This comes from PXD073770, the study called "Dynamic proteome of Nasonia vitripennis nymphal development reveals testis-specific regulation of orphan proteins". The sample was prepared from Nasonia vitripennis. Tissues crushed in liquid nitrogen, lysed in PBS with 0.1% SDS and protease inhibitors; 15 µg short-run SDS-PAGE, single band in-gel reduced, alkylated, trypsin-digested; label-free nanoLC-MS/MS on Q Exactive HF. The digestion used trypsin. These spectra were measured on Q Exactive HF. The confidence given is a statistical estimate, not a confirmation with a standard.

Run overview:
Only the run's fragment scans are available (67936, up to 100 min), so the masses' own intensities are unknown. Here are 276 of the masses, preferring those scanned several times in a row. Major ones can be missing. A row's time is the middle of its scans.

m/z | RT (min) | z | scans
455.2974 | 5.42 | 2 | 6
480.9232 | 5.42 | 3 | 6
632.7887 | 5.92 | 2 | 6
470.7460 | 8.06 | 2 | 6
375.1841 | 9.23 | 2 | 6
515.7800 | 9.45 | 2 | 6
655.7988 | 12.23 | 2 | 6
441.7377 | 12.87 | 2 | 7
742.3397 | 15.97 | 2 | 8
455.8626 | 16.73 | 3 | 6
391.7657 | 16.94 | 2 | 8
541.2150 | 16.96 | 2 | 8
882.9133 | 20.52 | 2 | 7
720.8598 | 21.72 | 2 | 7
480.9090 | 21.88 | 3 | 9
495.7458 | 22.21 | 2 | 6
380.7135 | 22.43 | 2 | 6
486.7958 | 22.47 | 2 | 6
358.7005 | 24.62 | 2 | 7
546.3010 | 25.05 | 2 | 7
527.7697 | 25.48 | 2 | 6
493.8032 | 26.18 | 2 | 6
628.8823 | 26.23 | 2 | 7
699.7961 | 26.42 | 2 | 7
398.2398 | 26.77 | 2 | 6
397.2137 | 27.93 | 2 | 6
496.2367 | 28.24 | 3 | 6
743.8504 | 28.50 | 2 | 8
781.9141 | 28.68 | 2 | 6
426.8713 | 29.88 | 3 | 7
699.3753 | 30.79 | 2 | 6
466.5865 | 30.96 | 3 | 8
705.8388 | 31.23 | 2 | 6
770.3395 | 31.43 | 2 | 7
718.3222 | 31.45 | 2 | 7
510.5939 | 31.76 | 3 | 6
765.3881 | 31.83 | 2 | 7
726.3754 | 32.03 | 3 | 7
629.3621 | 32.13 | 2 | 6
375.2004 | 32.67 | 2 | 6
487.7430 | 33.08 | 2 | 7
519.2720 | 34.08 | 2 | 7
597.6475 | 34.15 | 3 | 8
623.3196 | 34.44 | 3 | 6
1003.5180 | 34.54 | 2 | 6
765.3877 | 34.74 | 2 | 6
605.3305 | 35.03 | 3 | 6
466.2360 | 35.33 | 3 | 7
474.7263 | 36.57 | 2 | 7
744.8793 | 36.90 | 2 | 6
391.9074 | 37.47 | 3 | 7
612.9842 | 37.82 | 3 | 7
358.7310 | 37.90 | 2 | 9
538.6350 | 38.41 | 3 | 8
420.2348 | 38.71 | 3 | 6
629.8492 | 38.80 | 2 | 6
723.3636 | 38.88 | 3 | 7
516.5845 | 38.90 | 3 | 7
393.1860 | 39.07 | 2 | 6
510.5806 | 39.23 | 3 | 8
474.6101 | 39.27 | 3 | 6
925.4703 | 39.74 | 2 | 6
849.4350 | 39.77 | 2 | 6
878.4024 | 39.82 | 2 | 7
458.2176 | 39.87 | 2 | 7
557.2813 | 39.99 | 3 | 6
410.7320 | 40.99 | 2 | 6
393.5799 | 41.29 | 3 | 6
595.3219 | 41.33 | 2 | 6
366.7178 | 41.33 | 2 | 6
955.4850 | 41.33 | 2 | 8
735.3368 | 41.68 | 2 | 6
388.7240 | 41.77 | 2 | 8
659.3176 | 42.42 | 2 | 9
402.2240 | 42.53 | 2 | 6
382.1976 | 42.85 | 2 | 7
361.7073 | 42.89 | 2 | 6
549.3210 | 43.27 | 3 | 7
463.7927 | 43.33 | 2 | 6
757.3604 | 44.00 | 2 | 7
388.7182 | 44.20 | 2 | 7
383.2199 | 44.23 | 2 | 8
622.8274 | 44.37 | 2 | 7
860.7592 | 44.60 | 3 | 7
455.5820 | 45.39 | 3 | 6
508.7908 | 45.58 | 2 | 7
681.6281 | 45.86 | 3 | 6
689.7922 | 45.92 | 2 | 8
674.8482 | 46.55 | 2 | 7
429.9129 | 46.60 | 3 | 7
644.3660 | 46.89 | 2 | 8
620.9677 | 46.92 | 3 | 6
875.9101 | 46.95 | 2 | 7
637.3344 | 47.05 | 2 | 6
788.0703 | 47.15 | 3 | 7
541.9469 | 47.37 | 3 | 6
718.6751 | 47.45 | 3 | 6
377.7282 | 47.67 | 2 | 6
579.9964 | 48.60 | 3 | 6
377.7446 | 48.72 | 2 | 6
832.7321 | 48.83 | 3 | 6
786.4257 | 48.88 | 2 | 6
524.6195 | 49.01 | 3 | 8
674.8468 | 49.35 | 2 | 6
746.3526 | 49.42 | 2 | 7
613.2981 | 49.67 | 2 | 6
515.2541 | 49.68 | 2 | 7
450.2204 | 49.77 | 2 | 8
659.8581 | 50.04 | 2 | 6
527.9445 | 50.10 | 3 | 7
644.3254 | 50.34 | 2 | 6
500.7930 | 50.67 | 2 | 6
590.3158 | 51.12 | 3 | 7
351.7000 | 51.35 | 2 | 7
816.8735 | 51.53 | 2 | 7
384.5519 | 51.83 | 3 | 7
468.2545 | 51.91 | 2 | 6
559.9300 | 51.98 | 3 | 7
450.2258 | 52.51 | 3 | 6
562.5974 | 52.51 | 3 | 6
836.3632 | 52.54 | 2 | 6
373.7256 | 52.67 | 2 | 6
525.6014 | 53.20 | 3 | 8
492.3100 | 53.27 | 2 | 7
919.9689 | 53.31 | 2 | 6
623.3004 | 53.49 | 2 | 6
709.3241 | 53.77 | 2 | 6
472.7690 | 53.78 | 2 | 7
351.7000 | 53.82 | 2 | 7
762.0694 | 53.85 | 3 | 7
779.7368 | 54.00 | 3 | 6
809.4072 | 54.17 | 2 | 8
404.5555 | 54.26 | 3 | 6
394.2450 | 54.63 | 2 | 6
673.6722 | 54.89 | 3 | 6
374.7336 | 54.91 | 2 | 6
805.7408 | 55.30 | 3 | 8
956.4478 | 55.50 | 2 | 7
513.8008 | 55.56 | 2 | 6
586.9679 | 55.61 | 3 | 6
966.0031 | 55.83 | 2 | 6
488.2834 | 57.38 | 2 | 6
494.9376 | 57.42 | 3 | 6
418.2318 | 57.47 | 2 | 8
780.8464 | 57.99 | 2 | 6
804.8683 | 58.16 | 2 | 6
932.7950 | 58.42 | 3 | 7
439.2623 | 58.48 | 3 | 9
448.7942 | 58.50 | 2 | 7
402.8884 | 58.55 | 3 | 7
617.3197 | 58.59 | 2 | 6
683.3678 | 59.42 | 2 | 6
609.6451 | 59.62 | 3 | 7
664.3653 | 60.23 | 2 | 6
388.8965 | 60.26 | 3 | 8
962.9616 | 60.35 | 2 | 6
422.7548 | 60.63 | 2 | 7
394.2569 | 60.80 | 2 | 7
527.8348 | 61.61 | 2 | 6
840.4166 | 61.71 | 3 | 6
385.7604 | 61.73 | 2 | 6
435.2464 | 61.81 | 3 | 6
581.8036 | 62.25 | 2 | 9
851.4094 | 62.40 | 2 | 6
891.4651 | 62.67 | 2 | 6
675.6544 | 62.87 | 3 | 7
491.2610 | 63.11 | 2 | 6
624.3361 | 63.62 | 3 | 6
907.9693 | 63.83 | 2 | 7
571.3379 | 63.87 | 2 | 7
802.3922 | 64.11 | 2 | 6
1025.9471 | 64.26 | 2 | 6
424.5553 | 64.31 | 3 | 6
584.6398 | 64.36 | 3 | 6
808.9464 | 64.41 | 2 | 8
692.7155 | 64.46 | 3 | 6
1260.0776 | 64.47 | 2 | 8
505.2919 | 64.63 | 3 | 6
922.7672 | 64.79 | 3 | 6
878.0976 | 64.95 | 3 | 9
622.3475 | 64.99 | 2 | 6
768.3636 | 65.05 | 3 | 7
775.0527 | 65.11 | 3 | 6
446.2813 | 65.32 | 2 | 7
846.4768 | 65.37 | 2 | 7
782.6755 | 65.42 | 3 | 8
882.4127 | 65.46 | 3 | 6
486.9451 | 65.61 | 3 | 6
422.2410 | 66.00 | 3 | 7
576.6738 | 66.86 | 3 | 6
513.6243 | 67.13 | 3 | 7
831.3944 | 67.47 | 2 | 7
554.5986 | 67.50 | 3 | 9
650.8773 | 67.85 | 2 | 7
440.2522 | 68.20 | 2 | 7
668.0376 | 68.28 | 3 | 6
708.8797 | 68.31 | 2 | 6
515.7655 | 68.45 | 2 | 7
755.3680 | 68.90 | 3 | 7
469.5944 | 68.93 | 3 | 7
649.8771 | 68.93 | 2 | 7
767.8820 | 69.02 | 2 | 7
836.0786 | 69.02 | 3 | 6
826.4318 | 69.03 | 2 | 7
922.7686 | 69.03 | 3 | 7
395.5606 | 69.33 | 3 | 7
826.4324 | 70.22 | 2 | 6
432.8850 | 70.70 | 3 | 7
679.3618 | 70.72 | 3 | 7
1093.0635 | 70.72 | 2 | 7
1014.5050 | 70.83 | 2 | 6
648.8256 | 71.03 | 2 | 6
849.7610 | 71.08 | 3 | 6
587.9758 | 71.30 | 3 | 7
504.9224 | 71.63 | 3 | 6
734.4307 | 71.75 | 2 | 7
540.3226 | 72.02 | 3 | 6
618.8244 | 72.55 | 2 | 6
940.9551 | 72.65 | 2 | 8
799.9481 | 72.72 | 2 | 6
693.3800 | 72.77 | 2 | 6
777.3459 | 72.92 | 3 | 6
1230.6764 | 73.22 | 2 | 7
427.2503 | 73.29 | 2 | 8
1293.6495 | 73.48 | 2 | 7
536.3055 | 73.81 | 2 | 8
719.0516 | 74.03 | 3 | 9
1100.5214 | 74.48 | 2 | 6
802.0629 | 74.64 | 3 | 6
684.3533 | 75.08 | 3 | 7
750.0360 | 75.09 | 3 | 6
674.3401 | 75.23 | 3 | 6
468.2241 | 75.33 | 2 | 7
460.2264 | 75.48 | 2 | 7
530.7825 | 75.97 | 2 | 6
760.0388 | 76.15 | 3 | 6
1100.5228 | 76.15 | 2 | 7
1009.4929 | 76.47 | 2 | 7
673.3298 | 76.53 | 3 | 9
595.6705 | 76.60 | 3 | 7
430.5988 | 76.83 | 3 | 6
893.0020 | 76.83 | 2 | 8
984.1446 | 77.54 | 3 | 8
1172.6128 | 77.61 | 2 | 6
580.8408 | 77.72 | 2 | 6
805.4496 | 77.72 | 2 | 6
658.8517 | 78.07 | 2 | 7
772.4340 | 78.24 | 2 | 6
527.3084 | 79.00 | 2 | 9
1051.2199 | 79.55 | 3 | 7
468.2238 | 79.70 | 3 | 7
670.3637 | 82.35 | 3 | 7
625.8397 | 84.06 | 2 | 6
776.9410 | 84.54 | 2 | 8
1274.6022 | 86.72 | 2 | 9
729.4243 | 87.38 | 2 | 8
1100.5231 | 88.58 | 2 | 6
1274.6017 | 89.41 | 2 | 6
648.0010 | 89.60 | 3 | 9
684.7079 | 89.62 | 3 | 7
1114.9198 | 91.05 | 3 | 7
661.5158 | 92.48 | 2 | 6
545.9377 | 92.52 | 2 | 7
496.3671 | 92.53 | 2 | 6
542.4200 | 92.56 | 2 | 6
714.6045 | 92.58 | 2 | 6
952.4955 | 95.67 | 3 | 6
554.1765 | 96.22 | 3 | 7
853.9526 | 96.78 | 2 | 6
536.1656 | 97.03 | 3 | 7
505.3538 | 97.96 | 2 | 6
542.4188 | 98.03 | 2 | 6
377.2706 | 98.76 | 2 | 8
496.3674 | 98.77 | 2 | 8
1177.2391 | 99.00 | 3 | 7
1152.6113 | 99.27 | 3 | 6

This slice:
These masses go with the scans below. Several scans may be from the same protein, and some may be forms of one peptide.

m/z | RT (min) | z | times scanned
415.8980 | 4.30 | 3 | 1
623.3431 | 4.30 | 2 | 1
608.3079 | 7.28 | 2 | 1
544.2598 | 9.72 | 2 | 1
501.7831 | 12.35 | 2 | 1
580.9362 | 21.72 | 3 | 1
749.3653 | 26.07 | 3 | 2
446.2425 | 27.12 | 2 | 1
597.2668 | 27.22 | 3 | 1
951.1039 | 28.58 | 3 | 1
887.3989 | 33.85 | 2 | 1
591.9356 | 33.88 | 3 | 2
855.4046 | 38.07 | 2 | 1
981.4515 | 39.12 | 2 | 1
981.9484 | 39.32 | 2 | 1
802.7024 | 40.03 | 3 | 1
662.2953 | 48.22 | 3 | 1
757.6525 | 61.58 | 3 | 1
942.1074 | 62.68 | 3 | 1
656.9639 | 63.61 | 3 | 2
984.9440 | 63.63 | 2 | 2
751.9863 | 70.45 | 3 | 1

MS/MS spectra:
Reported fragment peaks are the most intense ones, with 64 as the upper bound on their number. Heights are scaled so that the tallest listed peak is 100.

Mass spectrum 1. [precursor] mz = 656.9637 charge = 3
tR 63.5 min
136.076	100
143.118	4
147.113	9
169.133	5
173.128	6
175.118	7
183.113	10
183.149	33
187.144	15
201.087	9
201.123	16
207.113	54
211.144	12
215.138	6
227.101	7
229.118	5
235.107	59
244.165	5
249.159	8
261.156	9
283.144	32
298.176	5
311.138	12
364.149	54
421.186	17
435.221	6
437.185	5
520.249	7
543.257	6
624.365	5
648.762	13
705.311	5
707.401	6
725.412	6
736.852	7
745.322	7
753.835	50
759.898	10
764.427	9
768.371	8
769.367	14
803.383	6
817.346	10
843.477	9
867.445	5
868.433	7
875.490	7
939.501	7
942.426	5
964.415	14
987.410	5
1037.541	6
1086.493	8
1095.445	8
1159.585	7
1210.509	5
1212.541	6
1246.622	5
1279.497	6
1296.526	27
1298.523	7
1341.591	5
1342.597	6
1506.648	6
Proposed sequence: YAEVPISNMFC[Carbamidomethyl]HVC[Carbamidomethyl]NK (prob. 0.99)
Explained peaks: y1 147.113, y2 261.156, y3 421.186, y4 520.249, y6 817.346, y7 964.415, y8 1095.445, y10 1296.526, y10++ 648.762, y11++ 705.311, y12 1506.648, y12++ 753.835, y13++ 803.383, b2 235.107, b3 364.149, y10-NH3 1279.497, y12-NH3++ 745.322, a2 207.113, IS-CO internal 173.128, IS-H2O internal 183.113, PI-CO internal 183.149, AE internal 201.087, IS internal 201.123, PI internal 211.144, EV internal 229.118, PIS internal 298.176, PISNM internal 543.257, immonium Y 136.076

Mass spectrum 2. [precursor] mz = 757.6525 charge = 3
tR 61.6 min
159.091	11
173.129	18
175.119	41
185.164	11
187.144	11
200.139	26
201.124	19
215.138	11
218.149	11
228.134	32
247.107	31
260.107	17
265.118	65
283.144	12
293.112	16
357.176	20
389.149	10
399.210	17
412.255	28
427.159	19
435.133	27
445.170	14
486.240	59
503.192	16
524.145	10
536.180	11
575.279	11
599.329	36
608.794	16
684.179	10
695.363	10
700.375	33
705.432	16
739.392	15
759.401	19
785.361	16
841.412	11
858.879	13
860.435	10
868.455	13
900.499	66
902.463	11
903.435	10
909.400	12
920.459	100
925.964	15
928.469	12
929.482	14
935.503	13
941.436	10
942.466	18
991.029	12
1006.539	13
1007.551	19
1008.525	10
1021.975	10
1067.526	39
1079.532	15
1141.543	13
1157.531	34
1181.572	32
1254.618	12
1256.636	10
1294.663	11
Proposed sequence: EYC[Carbamidomethyl]TM[Oxidation]C[Carbamidomethyl]DLNFYGTLSSHR at M+1 (prob. 0.99)
Explained peaks: y1 175.119, y3 399.210, y4 486.240, y5 599.329, y6 700.375, y8 920.459, y9 1067.526, y10 1181.572, y11 1294.663, y13++ 785.361, y14++ 858.879, y15++ 909.400, b2 293.112, y7-H2O 739.392, y8-NH3 903.435, b3-H2O 435.133, b4-H2O 536.180, a2 265.118, LS-CO internal 173.129, TL-CO internal 187.144, LN-CO internal 200.139, LS internal 201.124, TL internal 215.138, LN internal 228.134, C[Carbamidomethyl]DL internal 389.149, C[Carbamidomethyl]DLN internal 503.192, TM[Oxidation]C[Carbamidomethyl]D internal 524.145

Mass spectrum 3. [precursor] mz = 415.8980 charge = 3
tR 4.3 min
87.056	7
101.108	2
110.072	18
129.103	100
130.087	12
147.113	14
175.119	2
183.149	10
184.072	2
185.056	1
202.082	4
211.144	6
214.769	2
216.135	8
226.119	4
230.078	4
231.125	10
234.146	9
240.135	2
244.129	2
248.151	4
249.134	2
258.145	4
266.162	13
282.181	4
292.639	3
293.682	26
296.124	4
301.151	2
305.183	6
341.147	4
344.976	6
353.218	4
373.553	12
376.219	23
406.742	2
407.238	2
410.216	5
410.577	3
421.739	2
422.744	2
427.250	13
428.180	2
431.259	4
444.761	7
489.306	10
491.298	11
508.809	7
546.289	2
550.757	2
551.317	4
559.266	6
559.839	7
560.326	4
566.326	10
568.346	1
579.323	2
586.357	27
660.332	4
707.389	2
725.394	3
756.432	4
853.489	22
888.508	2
Proposed sequence: NDKSSKPIAASK (prob. 0.99)
Explained peaks: y1 147.113, y2 234.146, y3 305.183, y4 376.219, y5 489.306, y6 586.357, y6++ 293.682, y9++ 444.761, y10++ 508.809, y11++ 566.326, b2 230.078, b6 660.332, y1-H2O 129.103, y1-NH3 130.087, y2-H2O 216.135, y6-H2O 568.346, b3-NH3 341.147, b4-NH3 428.180, a1 87.056, a2 202.082, PIA internal 282.181, PIAA internal 353.218, KSSK internal 431.259, immonium K 101.108

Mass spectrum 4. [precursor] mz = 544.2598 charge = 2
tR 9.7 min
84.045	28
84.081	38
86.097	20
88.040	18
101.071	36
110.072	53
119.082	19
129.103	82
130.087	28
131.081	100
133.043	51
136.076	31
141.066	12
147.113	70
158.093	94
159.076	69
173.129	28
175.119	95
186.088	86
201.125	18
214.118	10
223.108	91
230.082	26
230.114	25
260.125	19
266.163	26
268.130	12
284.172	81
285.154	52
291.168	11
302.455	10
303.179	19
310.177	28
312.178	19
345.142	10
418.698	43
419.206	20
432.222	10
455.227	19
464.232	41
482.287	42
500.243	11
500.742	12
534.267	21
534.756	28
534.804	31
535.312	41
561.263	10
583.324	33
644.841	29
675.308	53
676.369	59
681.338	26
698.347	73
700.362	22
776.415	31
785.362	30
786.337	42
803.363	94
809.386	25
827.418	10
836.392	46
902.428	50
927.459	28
Proposed sequence: NAVQNEEQR (prob. 0.99)
Explained peaks: y1 175.119, y2 303.179, y3 432.222, y4 561.263, y5 675.308, y6 803.363, y7 902.428, b2 186.088, b3 285.154, y6-H2O 785.362, y6-NH3 786.337, b3-NH3 268.130, a2 158.093, immonium E-H2O 84.045, immonium Q 101.071

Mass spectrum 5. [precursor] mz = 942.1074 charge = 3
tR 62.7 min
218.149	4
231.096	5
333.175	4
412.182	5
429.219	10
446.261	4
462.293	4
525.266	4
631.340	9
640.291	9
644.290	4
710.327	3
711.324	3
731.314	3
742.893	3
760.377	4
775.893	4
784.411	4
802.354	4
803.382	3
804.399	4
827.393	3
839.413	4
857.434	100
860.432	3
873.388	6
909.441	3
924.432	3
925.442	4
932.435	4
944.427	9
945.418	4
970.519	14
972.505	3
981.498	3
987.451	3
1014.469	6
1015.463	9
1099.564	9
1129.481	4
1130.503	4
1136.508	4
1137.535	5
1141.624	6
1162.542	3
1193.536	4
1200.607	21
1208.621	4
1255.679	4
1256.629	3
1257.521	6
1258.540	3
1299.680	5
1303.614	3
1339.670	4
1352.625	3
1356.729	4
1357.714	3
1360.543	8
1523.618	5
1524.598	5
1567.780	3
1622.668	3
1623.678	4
Proposed sequence: GDKLDDSAAAADDDYVTEIPEGQIDAK at M+2 (prob. 0.99)
Explained peaks: y2 218.149, y3 333.175, y4 446.261, y6 631.340, y7 760.377, y8 857.434, y8++ 429.219, y9 970.519, y10 1099.564, y11 1200.607, y12 1299.680, b6 644.290, b7 731.314, b8 802.354, b9 873.388, b10 944.427, b11 1015.463, b12 1130.503, b14 1360.543, b15 1523.618, b16 1622.668, y8-H2O 839.413, TE internal 231.096, PEGQ internal 412.182, PEGQI internal 525.266, PEGQID internal 640.291, b16 M+1 1623.678

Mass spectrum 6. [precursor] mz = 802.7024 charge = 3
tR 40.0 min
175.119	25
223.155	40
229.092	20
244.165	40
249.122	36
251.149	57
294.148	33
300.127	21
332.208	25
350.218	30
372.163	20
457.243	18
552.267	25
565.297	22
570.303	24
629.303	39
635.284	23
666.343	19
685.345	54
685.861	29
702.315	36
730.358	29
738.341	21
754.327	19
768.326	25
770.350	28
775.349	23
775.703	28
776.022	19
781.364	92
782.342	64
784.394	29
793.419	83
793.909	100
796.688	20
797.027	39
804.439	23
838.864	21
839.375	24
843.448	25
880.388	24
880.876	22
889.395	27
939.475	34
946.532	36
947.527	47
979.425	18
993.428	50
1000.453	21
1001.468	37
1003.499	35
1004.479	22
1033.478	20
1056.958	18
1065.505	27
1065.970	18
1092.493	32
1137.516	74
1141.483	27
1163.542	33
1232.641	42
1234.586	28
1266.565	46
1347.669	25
Proposed sequence: EFPSRIEYDEHC[Carbamidomethyl]LTPTHM[Oxidation]K (prob. 0.90)
Explained peaks: y2 294.148, y5 629.303, y6 730.358, y7 843.448, y10++ 635.284, y17++ 1065.505, b9 1137.516, b10 1266.565, b11++ 702.315, b12++ 782.342, b13++ 838.864, b14++ 889.395, b17++ 1056.958, y8-CH4SO 939.475, b8-H2O 1004.479, b14-H2O++ 880.388, b14-NH3++ 880.876, b16-H2O++ 979.425, a2 249.122, p-CH4SO+++ 781.364, p-H2O+++ 796.688, p-NH3+++ 797.027
Probably co-isolated: NNAAAAVGEDGMETVR [z=2] - y1 175.119, b2 229.092, b3 300.127, y9 993.428, y10 1092.493, y11 1163.542

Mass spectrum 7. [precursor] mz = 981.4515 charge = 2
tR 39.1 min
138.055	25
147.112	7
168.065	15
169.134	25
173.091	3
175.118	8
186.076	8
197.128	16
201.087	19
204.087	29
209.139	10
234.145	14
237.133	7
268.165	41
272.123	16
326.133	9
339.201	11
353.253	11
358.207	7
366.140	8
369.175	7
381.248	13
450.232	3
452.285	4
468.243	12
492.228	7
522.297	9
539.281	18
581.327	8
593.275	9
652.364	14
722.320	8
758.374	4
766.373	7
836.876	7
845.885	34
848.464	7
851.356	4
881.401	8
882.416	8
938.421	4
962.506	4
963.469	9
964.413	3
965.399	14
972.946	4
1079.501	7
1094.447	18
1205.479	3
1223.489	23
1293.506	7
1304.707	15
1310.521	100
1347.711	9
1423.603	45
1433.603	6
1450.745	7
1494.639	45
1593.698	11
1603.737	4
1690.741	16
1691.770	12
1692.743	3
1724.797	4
Proposed sequence: AEAPVALSEENEETEESK (prob. 0.90)
Explained peaks: y1 147.112, y2 234.145, y4 492.228, y5 593.275, y6 722.320, y7 851.356, y8 965.399, y9 1094.447, y10 1223.489, y11 1310.521, y12 1423.603, y13 1494.639, y14 1593.698, y15 1690.741, y15++ 845.885, y16++ 881.401, b2 201.087, b3 272.123, b4 369.175, b5 468.243, b6 539.281, b7 652.364, y10-H2O 1205.479, y11-NH3 1293.506, y15-H2O++ 836.876, b5-H2O 450.232, a2 173.091, PV-CO internal 169.134, PV internal 197.128, APV internal 268.165, APVA internal 339.201, PVAL internal 381.248

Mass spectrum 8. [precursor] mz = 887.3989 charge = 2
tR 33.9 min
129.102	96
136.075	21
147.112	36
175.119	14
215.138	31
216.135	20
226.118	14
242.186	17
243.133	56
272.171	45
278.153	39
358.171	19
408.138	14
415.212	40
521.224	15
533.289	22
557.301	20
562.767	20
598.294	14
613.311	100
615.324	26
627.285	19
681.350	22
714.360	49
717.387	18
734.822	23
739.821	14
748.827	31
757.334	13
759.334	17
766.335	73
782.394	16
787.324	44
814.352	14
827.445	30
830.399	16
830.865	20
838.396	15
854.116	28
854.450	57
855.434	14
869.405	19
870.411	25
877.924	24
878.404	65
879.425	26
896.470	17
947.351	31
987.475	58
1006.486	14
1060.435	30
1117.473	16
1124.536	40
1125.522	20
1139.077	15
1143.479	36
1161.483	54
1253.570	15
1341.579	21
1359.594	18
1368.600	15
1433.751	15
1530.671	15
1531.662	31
Proposed sequence: IEYDEHC[Carbamidomethyl]LTPTHMK (prob. 0.99)
Explained peaks: y1 147.112, y2 278.153, y3 415.212, y5 613.311, y6 714.360, y7 827.445, y8 987.475, y9 1124.536, y9++ 562.767, y10 1253.570, y10++ 627.285, y11 1368.600, y12 1531.662, y12++ 766.335, y13++ 830.865, b2 243.133, b4 521.224, b6 787.324, b7 947.351, b8 1060.435, b9 1161.483, b11 1359.594, b12++ 748.827, b13++ 814.352, y1-H2O 129.102, y12-H2O++ 757.334, b9-H2O 1143.479, b11-H2O 1341.579, b12-H2O++ 739.821, a2 215.138, a6 759.334, p-H2O++ 878.404, EYD internal 408.138, immonium Y 136.075

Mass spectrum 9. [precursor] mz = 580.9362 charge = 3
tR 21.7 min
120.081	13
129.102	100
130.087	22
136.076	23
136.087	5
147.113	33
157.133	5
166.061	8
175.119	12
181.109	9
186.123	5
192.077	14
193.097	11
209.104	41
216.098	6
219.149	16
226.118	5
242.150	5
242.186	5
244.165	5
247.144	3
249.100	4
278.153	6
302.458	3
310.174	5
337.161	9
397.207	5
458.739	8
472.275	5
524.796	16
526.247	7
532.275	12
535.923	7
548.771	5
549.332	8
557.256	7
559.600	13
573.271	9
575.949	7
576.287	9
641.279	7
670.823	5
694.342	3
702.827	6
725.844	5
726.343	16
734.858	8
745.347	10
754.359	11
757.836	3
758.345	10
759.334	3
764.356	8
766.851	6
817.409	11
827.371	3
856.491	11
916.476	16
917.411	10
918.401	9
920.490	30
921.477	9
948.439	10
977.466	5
Proposed sequence: AHQLM[Oxidation]M[Oxidation]DKLDESYK (prob. 0.99)
Explained peaks: y1 147.113, y2 310.174, y3 397.207, y4 526.247, y5 641.279, y6 754.359, y11++ 702.827, y12++ 766.851, y13+++ 557.256, b2 209.104, b3 337.161, y1-H2O 129.102, y1-NH3 130.087, y11-CH4SO++ 670.823, y12-H2O++ 757.836, y12-NH3++ 758.345, a2 181.109, p-CH4SO+++ 559.600, immonium Y 136.076

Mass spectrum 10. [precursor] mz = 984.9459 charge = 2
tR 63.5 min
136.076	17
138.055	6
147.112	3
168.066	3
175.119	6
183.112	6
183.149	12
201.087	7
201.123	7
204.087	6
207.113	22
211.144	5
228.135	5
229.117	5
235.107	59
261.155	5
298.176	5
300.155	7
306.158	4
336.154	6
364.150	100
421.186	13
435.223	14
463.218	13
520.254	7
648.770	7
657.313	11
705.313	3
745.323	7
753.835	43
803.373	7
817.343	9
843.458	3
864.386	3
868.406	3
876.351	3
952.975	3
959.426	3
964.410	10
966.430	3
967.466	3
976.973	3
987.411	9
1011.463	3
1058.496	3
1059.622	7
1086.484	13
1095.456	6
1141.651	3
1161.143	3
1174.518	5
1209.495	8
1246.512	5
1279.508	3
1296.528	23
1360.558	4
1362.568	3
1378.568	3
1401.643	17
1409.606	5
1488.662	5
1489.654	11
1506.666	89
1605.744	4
The same neutral mass as scan 1, in a different charge state and at about the same time. The peaks in common include scan 1's y7, y8, y10, y10++, y11++, y12, y12++ and y13++.
Proposed sequence: YAEVPISNMFC[Carbamidomethyl]HVC[Carbamidomethyl]NK (prob. 0.99)
Explained peaks: y1 147.112, y2 261.155, y3 421.186, y4 520.254, y5 657.313, y6 817.343, y7 964.410, y8 1095.456, y9 1209.495, y10 1296.528, y10++ 648.770, y11 1409.606, y11++ 705.313, y12 1506.666, y12++ 753.835, y13 1605.744, y13++ 803.373, b2 235.107, b3 364.150, b4 463.218, y10-NH3 1279.508, y12-H2O 1488.662, y12-NH3++ 745.323, a2 207.113, a3 336.154, a4 435.223, IS-H2O internal 183.112, PI-CO internal 183.149, AE internal 201.087, IS internal 201.123, PI internal 211.144, EV internal 229.117, PIS internal 298.176, AEV internal 300.155, immonium Y 136.076

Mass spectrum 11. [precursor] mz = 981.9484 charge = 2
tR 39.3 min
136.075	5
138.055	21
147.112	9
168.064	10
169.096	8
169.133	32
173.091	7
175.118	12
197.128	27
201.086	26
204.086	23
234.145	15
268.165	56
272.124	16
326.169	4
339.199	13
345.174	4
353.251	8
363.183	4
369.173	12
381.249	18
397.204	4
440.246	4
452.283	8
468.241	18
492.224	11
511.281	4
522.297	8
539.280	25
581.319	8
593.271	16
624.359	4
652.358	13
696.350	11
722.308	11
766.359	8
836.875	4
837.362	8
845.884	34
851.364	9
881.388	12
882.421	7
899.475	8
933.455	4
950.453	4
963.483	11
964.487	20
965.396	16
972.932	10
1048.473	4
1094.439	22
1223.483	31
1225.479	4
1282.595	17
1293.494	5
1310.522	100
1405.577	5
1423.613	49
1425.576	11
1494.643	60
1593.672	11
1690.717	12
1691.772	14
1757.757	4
Proposed sequence: AEAPVALSEENEETEESK at M+1 (prob. 0.99)
Explained peaks: y1 147.112, y2 234.145, y3 363.183, y4 492.224, y5 593.271, y6 722.308, y7 851.364, y8 965.396, y9 1094.439, y10 1223.483, y11 1310.522, y12 1423.613, y13 1494.643, y14 1593.672, y15++ 845.884, y16++ 881.388, b2 201.086, b3 272.124, b4 369.173, b5 468.241, b6 539.280, b7 652.358, y3-H2O 345.174, y11-NH3 1293.494, y12-H2O 1405.577, y15-H2O++ 836.875, y15-NH3++ 837.362, a2 173.091, a5 440.246, a6 511.281, p-NH3++ 972.932, AP internal 169.096, PV-CO internal 169.133, PV internal 197.128, APV internal 268.165, APVA internal 339.199, PVAL internal 381.249, EAPV internal 397.204

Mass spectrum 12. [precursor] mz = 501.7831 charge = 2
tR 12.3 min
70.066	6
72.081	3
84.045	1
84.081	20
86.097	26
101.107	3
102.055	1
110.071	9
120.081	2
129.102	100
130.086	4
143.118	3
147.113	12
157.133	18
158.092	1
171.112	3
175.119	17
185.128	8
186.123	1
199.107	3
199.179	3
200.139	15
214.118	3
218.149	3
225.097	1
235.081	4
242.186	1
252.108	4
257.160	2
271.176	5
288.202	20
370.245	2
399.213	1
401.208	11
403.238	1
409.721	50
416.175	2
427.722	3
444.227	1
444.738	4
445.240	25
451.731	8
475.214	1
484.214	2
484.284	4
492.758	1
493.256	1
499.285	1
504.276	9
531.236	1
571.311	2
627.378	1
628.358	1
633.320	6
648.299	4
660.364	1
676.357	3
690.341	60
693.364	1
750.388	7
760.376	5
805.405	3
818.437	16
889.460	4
Proposed sequence: LAKGESEIR (prob. 0.99)
Explained peaks: y1 175.119, y2 288.202, y4 504.276, y5 633.320, y6 690.341, y7 818.437, y7++ 409.721, y8++ 445.240, b2 185.128, b4 370.245, b5 499.285, y1-NH3 158.092, y2-NH3 271.176, y7-NH3++ 401.208, a2 157.133, KG internal 186.123, AK internal 200.139, AKG internal 257.160, immonium E-H2O 84.045, immonium K-NH3 84.081, immonium L/I 86.097, immonium K 101.107, immonium E 102.055

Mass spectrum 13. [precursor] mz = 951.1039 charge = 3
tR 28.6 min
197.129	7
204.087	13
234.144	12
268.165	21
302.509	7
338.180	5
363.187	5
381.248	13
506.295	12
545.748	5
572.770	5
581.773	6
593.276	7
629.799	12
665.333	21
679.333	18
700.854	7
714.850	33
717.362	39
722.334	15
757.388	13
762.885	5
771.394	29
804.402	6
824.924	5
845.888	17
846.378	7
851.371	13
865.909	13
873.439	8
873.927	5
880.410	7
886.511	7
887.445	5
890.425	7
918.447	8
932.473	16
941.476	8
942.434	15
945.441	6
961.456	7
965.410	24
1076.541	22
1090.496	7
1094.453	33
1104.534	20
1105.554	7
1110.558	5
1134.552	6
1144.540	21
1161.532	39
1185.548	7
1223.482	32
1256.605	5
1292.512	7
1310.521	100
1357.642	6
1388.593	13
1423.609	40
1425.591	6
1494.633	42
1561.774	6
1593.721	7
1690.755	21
Relative to scan 7, this peptide measures about 889.40 Da heavier. Shared peaks include scan 7's y9, y10, y11, y12, y13, y14, y15 and y15++. Moved by the same mass: scan 7's b2 to 1090.496 (b10 here), b3 to 1161.532 (b11 here), b5 to 1357.642 (b13 here).
Proposed sequence: SSDKTNEKAEAPVALSEENEETEESK (prob. 0.99)
Explained peaks: y2 234.144, y3 363.187, y5 593.276, y6 722.334, y7 851.371, y8 965.410, y9 1094.453, y10 1223.482, y11 1310.521, y12 1423.609, y13 1494.633, y14 1593.721, y15 1690.755, y15++ 845.888, b8 890.425, b9 961.456, b10 1090.496, b10++ 545.748, b11 1161.532, b12++ 629.799, b13 1357.642, b13++ 679.333, b14++ 714.850, b15++ 771.394, y11-H2O 1292.512, b11-NH3++ 572.770, b15-NH3++ 762.885, p-NH3+++ 945.441, PV internal 197.129, APV internal 268.165, PVAL internal 381.248

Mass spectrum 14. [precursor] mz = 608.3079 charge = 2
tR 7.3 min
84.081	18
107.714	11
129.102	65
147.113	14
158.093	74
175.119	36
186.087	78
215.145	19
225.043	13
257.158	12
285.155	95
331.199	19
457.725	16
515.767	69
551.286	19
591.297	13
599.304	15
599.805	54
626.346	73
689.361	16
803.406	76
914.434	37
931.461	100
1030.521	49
Relative to scan 4, the neutral mass is about 128.10 Da heavier. Shared peaks include scan 4's b2 and b3. Moved by the same mass: scan 4's y4 to 689.361 (y5 here), y5 to 803.406 (y6 here), y6 to 931.461 (y7 here), y7 to 1030.521 (y8 here).
Proposed sequence: NAVQNEEQRK (prob. 0.99)
Explained peaks: y1 147.113, y5 689.361, y6 803.406, y7 931.461, y8 1030.521, y8++ 515.767, y9++ 551.286, b2 186.087, b3 285.155, y1-H2O 129.102, y7-NH3 914.434, y7-NH3++ 457.725, a2 158.093, a3 257.158, p-H2O++ 599.304, immonium K-NH3 84.081

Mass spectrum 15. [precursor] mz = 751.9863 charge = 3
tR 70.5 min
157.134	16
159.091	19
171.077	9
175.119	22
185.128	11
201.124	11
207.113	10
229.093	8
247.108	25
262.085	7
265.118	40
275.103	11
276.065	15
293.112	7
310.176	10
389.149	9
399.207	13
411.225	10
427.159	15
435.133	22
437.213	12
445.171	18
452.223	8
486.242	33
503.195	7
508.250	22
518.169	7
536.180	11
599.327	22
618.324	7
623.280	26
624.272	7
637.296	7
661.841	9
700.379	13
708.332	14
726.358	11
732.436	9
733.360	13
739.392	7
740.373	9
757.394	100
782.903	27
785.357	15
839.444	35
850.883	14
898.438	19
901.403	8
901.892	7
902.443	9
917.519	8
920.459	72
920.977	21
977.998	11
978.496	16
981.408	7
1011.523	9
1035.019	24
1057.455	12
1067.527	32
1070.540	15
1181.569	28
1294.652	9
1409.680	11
Proposed sequence: EYC[Carbamidomethyl]TMC[Carbamidomethyl]DLNFYGTLSSHR (prob. 0.99)
Explained peaks: y1 175.119, y3 399.207, y4 486.242, y5 599.327, y6 700.379, y7 757.394, y8 920.459, y9 1067.527, y10 1181.569, y11 1294.652, y12 1409.680, y13++ 785.357, y14++ 850.883, y15++ 901.403, b2 293.112, y7-NH3 740.373, y8-H2O 902.443, y8-NH3++ 452.223, b2-H2O 275.103, b3-H2O 435.133, b4-H2O 536.180, a2 265.118, LS internal 201.124, C[Carbamidomethyl]T internal 262.085, C[Carbamidomethyl]D internal 276.065, C[Carbamidomethyl]DL internal 389.149, C[Carbamidomethyl]DLN internal 503.195

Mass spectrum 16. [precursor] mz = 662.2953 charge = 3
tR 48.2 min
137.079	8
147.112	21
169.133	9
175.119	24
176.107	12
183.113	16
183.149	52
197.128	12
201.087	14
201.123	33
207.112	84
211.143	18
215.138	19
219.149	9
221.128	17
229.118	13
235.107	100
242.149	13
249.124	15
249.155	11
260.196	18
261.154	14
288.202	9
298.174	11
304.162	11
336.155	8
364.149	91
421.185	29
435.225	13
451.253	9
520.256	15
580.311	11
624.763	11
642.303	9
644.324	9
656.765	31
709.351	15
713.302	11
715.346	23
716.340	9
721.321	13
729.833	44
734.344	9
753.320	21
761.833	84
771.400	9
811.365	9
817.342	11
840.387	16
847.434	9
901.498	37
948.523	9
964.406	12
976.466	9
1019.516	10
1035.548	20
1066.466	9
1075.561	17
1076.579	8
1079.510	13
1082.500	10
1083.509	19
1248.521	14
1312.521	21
Relative to scan 10, this peptide measures about 15.99 Da heavier. Shared peaks include scan 10's b2, b3, y1, y2, y3, y4, y6 and y7. Moved by the same mass, divided by the ion's charge: that scan's y10 to 1312.521, y10++ to 656.765, y11++ to 713.302, y12++ to 761.833, y13++ to 811.365.
Proposed sequence: YAEVPISNM[Oxidation]FC[Carbamidomethyl]HVC[Carbamidomethyl]NK (prob. 0.99)
Explained peaks: y1 147.112, y2 261.154, y3 421.185, y4 520.256, y6 817.342, y7 964.406, y10 1312.521, y10++ 656.765, y11++ 713.302, y12++ 761.833, y13++ 811.365, b2 235.107, b3 364.149, y10-CH4SO 1248.521, y10-CH4SO++ 624.763, y12-CH4SO++ 729.833, y12-NH3++ 753.320, a2 207.112, a3 336.155, VP-CO internal 169.133, IS-H2O internal 183.113, PI-CO internal 183.149, VP internal 197.128, AE internal 201.087, IS internal 201.123, PI internal 211.143, EV internal 229.118, PIS internal 298.174

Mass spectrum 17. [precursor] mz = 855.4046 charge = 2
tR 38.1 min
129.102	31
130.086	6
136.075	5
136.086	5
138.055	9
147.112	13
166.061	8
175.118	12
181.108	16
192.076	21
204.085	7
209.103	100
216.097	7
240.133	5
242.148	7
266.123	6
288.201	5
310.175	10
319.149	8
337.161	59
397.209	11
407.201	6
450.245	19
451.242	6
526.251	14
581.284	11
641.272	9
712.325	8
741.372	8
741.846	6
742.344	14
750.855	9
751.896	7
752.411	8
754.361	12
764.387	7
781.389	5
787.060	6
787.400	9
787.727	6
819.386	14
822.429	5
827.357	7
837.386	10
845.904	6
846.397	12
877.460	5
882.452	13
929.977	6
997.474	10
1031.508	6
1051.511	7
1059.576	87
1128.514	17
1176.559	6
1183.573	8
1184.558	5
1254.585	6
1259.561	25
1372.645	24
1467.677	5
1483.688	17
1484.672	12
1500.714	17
Proposed sequence: AHQLMMDKLDESYK at M+1 (prob. 0.99)
Explained peaks: y1 147.112, y2 310.175, y3 397.209, y4 526.251, y5 641.272, y6 754.361, y7 882.452, y8 997.474, y9 1128.514, y10 1259.561, y11 1372.645, y12 1500.714, y12++ 750.855, y13++ 819.386, b2 209.103, b3 337.161, b4 450.245, b5 581.284, b6 712.325, b7 827.357, y1-H2O 129.102, y1-NH3 130.086, y12-NH3 1483.688, y12-H2O++ 741.846, y12-NH3++ 742.344, b3-H2O 319.149, b9-NH3 1051.511, a2 181.108, p-H2O++ 845.904, p-NH3++ 846.397, QL internal 242.148, HQ internal 266.123, immonium Y 136.075

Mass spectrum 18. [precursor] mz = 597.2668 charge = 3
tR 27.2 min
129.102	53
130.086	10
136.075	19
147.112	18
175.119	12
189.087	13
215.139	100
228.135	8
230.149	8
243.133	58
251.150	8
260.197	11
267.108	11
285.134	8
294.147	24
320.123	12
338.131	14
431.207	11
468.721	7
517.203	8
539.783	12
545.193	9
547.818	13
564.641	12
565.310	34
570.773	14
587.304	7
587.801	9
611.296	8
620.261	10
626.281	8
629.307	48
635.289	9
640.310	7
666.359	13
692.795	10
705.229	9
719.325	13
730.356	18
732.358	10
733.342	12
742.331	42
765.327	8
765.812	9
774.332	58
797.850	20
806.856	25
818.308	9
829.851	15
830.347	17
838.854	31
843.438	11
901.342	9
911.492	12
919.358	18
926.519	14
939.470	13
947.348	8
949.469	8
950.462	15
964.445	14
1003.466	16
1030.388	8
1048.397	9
Against scan 8, the neutral mass is about 16.00 Da heavier. Shared peaks include scan 8's b2, b7 and y1. Shifted by that mass: scan 8's y2 to 294.147, y3 to 431.207, y5 to 629.307, y6 to 730.356, y7 to 843.438.
Proposed sequence: IEYDEHC[Carbamidomethyl]LTPTHM[Oxidation]K (prob. 0.99)
Explained peaks: y1 147.112, y2 294.147, y3 431.207, y5 629.307, y6 730.356, y7 843.438, y8 1003.466, y9++ 570.773, y10++ 635.289, y11++ 692.795, y12++ 774.332, y13++ 838.854, b2 243.133, b7 947.348, y1-H2O 129.102, y1-NH3 130.086, y2-CH4SO 230.149, y5-CH4SO 565.310, y5-H2O 611.296, y6-CH4SO 666.359, y8-CH4SO 939.470, y10-H2O++ 626.281, y12-CH4SO++ 742.331, y12-H2O++ 765.327, y12-NH3++ 765.812, y13-CH4SO++ 806.856, y13-H2O++ 829.851, y13-NH3++ 830.347, a2 215.139, a7 919.358, EH internal 267.108, immonium Y 136.075

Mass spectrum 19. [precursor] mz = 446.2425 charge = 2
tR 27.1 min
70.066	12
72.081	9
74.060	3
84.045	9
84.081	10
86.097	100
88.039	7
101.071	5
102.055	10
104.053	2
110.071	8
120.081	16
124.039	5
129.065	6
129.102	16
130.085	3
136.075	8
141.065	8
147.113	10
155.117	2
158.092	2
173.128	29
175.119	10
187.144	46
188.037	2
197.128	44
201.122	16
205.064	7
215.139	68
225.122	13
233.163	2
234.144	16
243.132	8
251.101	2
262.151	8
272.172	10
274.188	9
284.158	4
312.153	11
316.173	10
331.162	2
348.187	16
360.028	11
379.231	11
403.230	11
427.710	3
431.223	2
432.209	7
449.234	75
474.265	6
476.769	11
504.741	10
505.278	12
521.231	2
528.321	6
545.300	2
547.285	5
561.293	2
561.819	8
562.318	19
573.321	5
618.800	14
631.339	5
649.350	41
Proposed sequence: ELSLTNSK (prob. 0.99)
Explained peaks: y1 147.113, y2 234.144, y3 348.187, y4 449.234, y4++ 225.122, y5 562.318, y6 649.350, b2 243.132, y1-H2O 129.102, y1-NH3 130.085, y3-NH3 331.162, y4-H2O 431.223, y4-NH3 432.209, y6-H2O 631.339, y6-H2O++ 316.173, b3-H2O 312.153, a1 102.055, a2 215.139, LS-CO internal 173.128, LS internal 201.122, immonium T 74.060, immonium E-H2O 84.045, immonium K-NH3 84.081, immonium L/I 86.097

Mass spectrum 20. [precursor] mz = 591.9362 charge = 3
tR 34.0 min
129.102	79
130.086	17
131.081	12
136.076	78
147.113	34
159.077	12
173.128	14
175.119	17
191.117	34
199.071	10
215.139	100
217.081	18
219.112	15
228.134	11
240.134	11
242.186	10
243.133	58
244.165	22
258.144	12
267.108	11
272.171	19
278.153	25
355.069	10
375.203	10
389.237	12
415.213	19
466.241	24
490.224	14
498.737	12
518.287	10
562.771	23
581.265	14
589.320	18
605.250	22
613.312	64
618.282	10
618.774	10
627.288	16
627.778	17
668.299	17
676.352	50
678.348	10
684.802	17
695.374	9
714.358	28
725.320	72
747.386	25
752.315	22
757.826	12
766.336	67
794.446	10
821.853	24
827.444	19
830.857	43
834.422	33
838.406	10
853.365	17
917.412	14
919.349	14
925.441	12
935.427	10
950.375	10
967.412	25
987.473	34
The same neutral mass as scan 8, at another charge and at about the same time. Shared peaks include that scan's y5, y6, y7, y8, y9++, y10++, y12++ and y13++.
Proposed sequence: IEYDEHC[Carbamidomethyl]LTPTHMK (prob. 0.99)
Explained peaks: y1 147.113, y2 278.153, y3 415.213, y5 613.312, y6 714.358, y7 827.444, y8 987.473, y9++ 562.771, y10++ 627.288, y11++ 684.802, y12++ 766.336, y13++ 830.857, b2 243.133, y1-H2O 129.102, y1-NH3 130.086, y10-H2O++ 618.282, y10-NH3++ 618.774, y12-NH3++ 757.826, y13-H2O++ 821.853, a2 215.139, EH internal 267.108, immonium Y 136.076

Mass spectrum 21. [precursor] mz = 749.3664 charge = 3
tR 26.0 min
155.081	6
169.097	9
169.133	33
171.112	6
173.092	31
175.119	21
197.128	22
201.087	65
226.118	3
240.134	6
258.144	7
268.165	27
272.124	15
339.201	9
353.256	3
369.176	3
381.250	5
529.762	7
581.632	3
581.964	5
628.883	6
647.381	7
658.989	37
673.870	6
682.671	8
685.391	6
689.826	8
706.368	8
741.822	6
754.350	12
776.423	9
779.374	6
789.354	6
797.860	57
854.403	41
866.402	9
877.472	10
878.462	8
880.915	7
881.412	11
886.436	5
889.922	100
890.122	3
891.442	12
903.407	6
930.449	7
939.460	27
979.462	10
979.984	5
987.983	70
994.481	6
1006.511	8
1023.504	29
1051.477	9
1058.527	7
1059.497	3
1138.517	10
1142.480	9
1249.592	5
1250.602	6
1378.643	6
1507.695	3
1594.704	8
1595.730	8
Against scan 7, the neutral mass is about 284.19 Da heavier. Recurring here: that scan's b2, b3 and b4. Shifted by that mass: that scan's y4 to 776.423 (y6 here), y5 to 877.472 (y7 here), y6 to 1006.511 (y8 here), y8 to 1249.592 (y10 here), y9 to 1378.643 (y11 here).
Proposed sequence: AEAPVALSEENEETEESKKR (prob. 0.99)
Explained peaks: y1 175.119, y5 647.381, y6 776.423, y7 877.472, y8 1006.511, y10 1249.592, y11 1378.643, y11++ 689.826, y12 1507.695, y12++ 754.350, y13 1594.704, y13++ 797.860, y14++ 854.403, y15++ 889.922, y16++ 939.460, y17++ 987.983, y17+++ 658.989, y18++ 1023.504, y18+++ 682.671, b2 201.087, b3 272.124, b4 369.176, y13-NH3++ 789.354, y15-H2O++ 880.915, y15-NH3++ 881.412, y16-H2O++ 930.449, b10-H2O 979.462, a2 173.092, AP internal 169.097, PV-CO internal 169.133, PV internal 197.128, APV internal 268.165, APVA internal 339.201, PVAL internal 381.250, y10 M+1 1250.602
Probably co-isolated: VASTSGQSGSMSIER [z=2] - b2 171.112, b3 258.144, y7 779.374, y8 866.402, y10 1051.477, y11 1138.517

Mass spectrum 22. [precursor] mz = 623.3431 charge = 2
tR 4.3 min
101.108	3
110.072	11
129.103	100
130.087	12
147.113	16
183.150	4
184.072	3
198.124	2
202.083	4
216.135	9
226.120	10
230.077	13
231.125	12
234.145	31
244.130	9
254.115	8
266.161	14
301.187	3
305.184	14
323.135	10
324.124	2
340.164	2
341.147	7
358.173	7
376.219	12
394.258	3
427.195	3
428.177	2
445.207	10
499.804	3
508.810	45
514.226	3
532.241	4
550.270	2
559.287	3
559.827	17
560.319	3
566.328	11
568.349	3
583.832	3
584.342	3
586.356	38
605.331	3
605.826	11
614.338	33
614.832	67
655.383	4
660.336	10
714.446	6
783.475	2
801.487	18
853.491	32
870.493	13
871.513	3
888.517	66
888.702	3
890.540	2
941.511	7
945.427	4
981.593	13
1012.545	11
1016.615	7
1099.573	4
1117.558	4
The same neutral mass as scan 3, in a different charge state and at about the same time. Shared peaks include that scan's b6, y1, y2, y3, y4, y6, y10++ and y11++.
Proposed sequence: NDKSSKPIAASK (prob. 0.99)
Explained peaks: y1 147.113, y2 234.145, y3 305.184, y4 376.219, y6 586.356, y7 714.446, y8 801.487, y9 888.517, y10 1016.615, y10++ 508.810, y11++ 566.328, b2 230.077, b3 358.173, b4 445.207, b5 532.241, b6 660.336, b9 941.511, b10 1012.545, b11 1099.573, y1-H2O 129.103, y1-NH3 130.087, y2-H2O 216.135, y6-H2O 568.349, y8-H2O 783.475, y9-H2O 870.493, y10-H2O++ 499.804, b3-H2O 340.164, b3-NH3 341.147, b4-H2O 427.195, b4-NH3 428.177, b5-H2O 514.226, a2 202.083, p-H2O++ 614.338, p-NH3++ 614.832, DK internal 244.130, immonium K 101.108

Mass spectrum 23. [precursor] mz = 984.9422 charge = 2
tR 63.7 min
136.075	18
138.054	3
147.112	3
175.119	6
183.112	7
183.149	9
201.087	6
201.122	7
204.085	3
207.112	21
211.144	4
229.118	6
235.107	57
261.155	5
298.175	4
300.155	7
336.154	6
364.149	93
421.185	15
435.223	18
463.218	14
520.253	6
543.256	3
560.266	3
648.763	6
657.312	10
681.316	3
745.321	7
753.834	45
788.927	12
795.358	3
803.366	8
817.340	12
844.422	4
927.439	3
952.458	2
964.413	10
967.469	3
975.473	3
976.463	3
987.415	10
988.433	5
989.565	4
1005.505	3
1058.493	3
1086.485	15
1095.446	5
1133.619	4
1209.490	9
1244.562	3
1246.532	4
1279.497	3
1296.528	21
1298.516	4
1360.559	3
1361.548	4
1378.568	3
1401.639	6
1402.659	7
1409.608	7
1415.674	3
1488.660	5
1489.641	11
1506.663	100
The same neutral mass as scan 1, at another charge and at about the same time. Shared peaks include scan 1's y6, y7, y8, y10, y10++, y12, y12++ and y13++.
Proposed sequence: YAEVPISNMFC[Carbamidomethyl]HVC[Carbamidomethyl]NK (prob. 0.99)
Explained peaks: y1 147.112, y2 261.155, y3 421.185, y4 520.253, y5 657.312, y6 817.340, y7 964.413, y8 1095.446, y9 1209.490, y10 1296.528, y10++ 648.763, y11 1409.608, y12 1506.663, y12++ 753.834, y13++ 803.366, b2 235.107, b3 364.149, b4 463.218, b5 560.266, y10-NH3 1279.497, y12-H2O 1488.660, y12-NH3 1489.641, y12-NH3++ 745.321, b9-NH3 988.433, a2 207.112, a3 336.154, a4 435.223, IS-H2O internal 183.112, PI-CO internal 183.149, AE internal 201.087, IS internal 201.122, PI internal 211.144, EV internal 229.118, PIS internal 298.175, AEV internal 300.155, PISNM internal 543.256, immonium Y 136.075

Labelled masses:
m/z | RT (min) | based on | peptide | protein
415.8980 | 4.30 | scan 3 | NDKSSKPIAASK | C2H2-type domain-containing protein (A0A7M7H6M0)
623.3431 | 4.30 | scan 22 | NDKSSKPIAASK | C2H2-type domain-containing protein (A0A7M7H6M0)
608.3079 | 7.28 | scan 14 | NAVQNEEQRK | C2H2-type domain-containing protein (A0A7M7H6M0)
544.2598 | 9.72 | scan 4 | NAVQNEEQR | C2H2-type domain-containing protein (A0A7M7H6M0)
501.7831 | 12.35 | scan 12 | LAKGESEIR | C2H2-type domain-containing protein (A0A7M7H6M0)
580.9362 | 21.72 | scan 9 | AHQLM[Oxidation]M[Oxidation]DKLDESYK | C2H2-type domain-containing protein (A0A7M7H6M0)
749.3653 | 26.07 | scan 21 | AEAPVALSEENEETEESKKR | C2H2-type domain-containing protein (A0A7M7H6M0)
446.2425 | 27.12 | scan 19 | ELSLTNSK | C2H2-type domain-containing protein (A0A7M7H6M0)
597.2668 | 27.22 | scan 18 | IEYDEHC[Carbamidomethyl]LTPTHM[Oxidation]K | C2H2-type domain-containing protein (A0A7M7H6M0)
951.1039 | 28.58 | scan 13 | SSDKTNEKAEAPVALSEENEETEESK | C2H2-type domain-containing protein (A0A7M7H6M0)
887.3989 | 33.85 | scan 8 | IEYDEHC[Carbamidomethyl]LTPTHMK | C2H2-type domain-containing protein (A0A7M7H6M0)
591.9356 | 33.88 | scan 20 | IEYDEHC[Carbamidomethyl]LTPTHMK | C2H2-type domain-containing protein (A0A7M7H6M0)
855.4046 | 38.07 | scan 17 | AHQLMMDKLDESYK at M+1 | C2H2-type domain-containing protein (A0A7M7H6M0)
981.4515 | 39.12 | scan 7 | AEAPVALSEENEETEESK | C2H2-type domain-containing protein (A0A7M7H6M0)
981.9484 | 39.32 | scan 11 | AEAPVALSEENEETEESK at M+1 | C2H2-type domain-containing protein (A0A7M7H6M0)
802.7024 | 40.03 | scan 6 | EFPSRIEYDEHC[Carbamidomethyl]LTPTHM[Oxidation]K | C2H2-type domain-containing protein (A0A7M7H6M0)
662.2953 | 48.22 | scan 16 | YAEVPISNM[Oxidation]FC[Carbamidomethyl]HVC[Carbamidomethyl]NK | C2H2-type domain-containing protein (A0A7M7H6M0)
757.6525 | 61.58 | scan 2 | EYC[Carbamidomethyl]TM[Oxidation]C[Carbamidomethyl]DLNFYGTLSSHR at M+1 | C2H2-type domain-containing protein (A0A7M7H6M0)
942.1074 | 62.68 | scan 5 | GDKLDDSAAAADDDYVTEIPEGQIDAK at M+2 | C2H2-type domain-containing protein (A0A7M7H6M0)
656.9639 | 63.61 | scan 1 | YAEVPISNMFC[Carbamidomethyl]HVC[Carbamidomethyl]NK | C2H2-type domain-containing protein (A0A7M7H6M0)
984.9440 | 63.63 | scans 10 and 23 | YAEVPISNMFC[Carbamidomethyl]HVC[Carbamidomethyl]NK | C2H2-type domain-containing protein (A0A7M7H6M0)
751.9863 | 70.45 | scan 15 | EYC[Carbamidomethyl]TMC[Carbamidomethyl]DLNFYGTLSSHR | C2H2-type domain-containing protein (A0A7M7H6M0)

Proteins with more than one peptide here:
- Scans 1, 2, 3, 4, 5, 6, 7, 8, 9, 10, 11, 12, 13, 14, 15, 16, 17, 18, 19, 20, 21, 22 and 23: 14 peptides of C2H2-type domain-containing protein (A0A7M7H6M0). These scans cover residues 192-203, 216-243, 288-303, 319-332, 350-357, 371-388, 410-438, 445-453 and 469-495 of its 704 residues.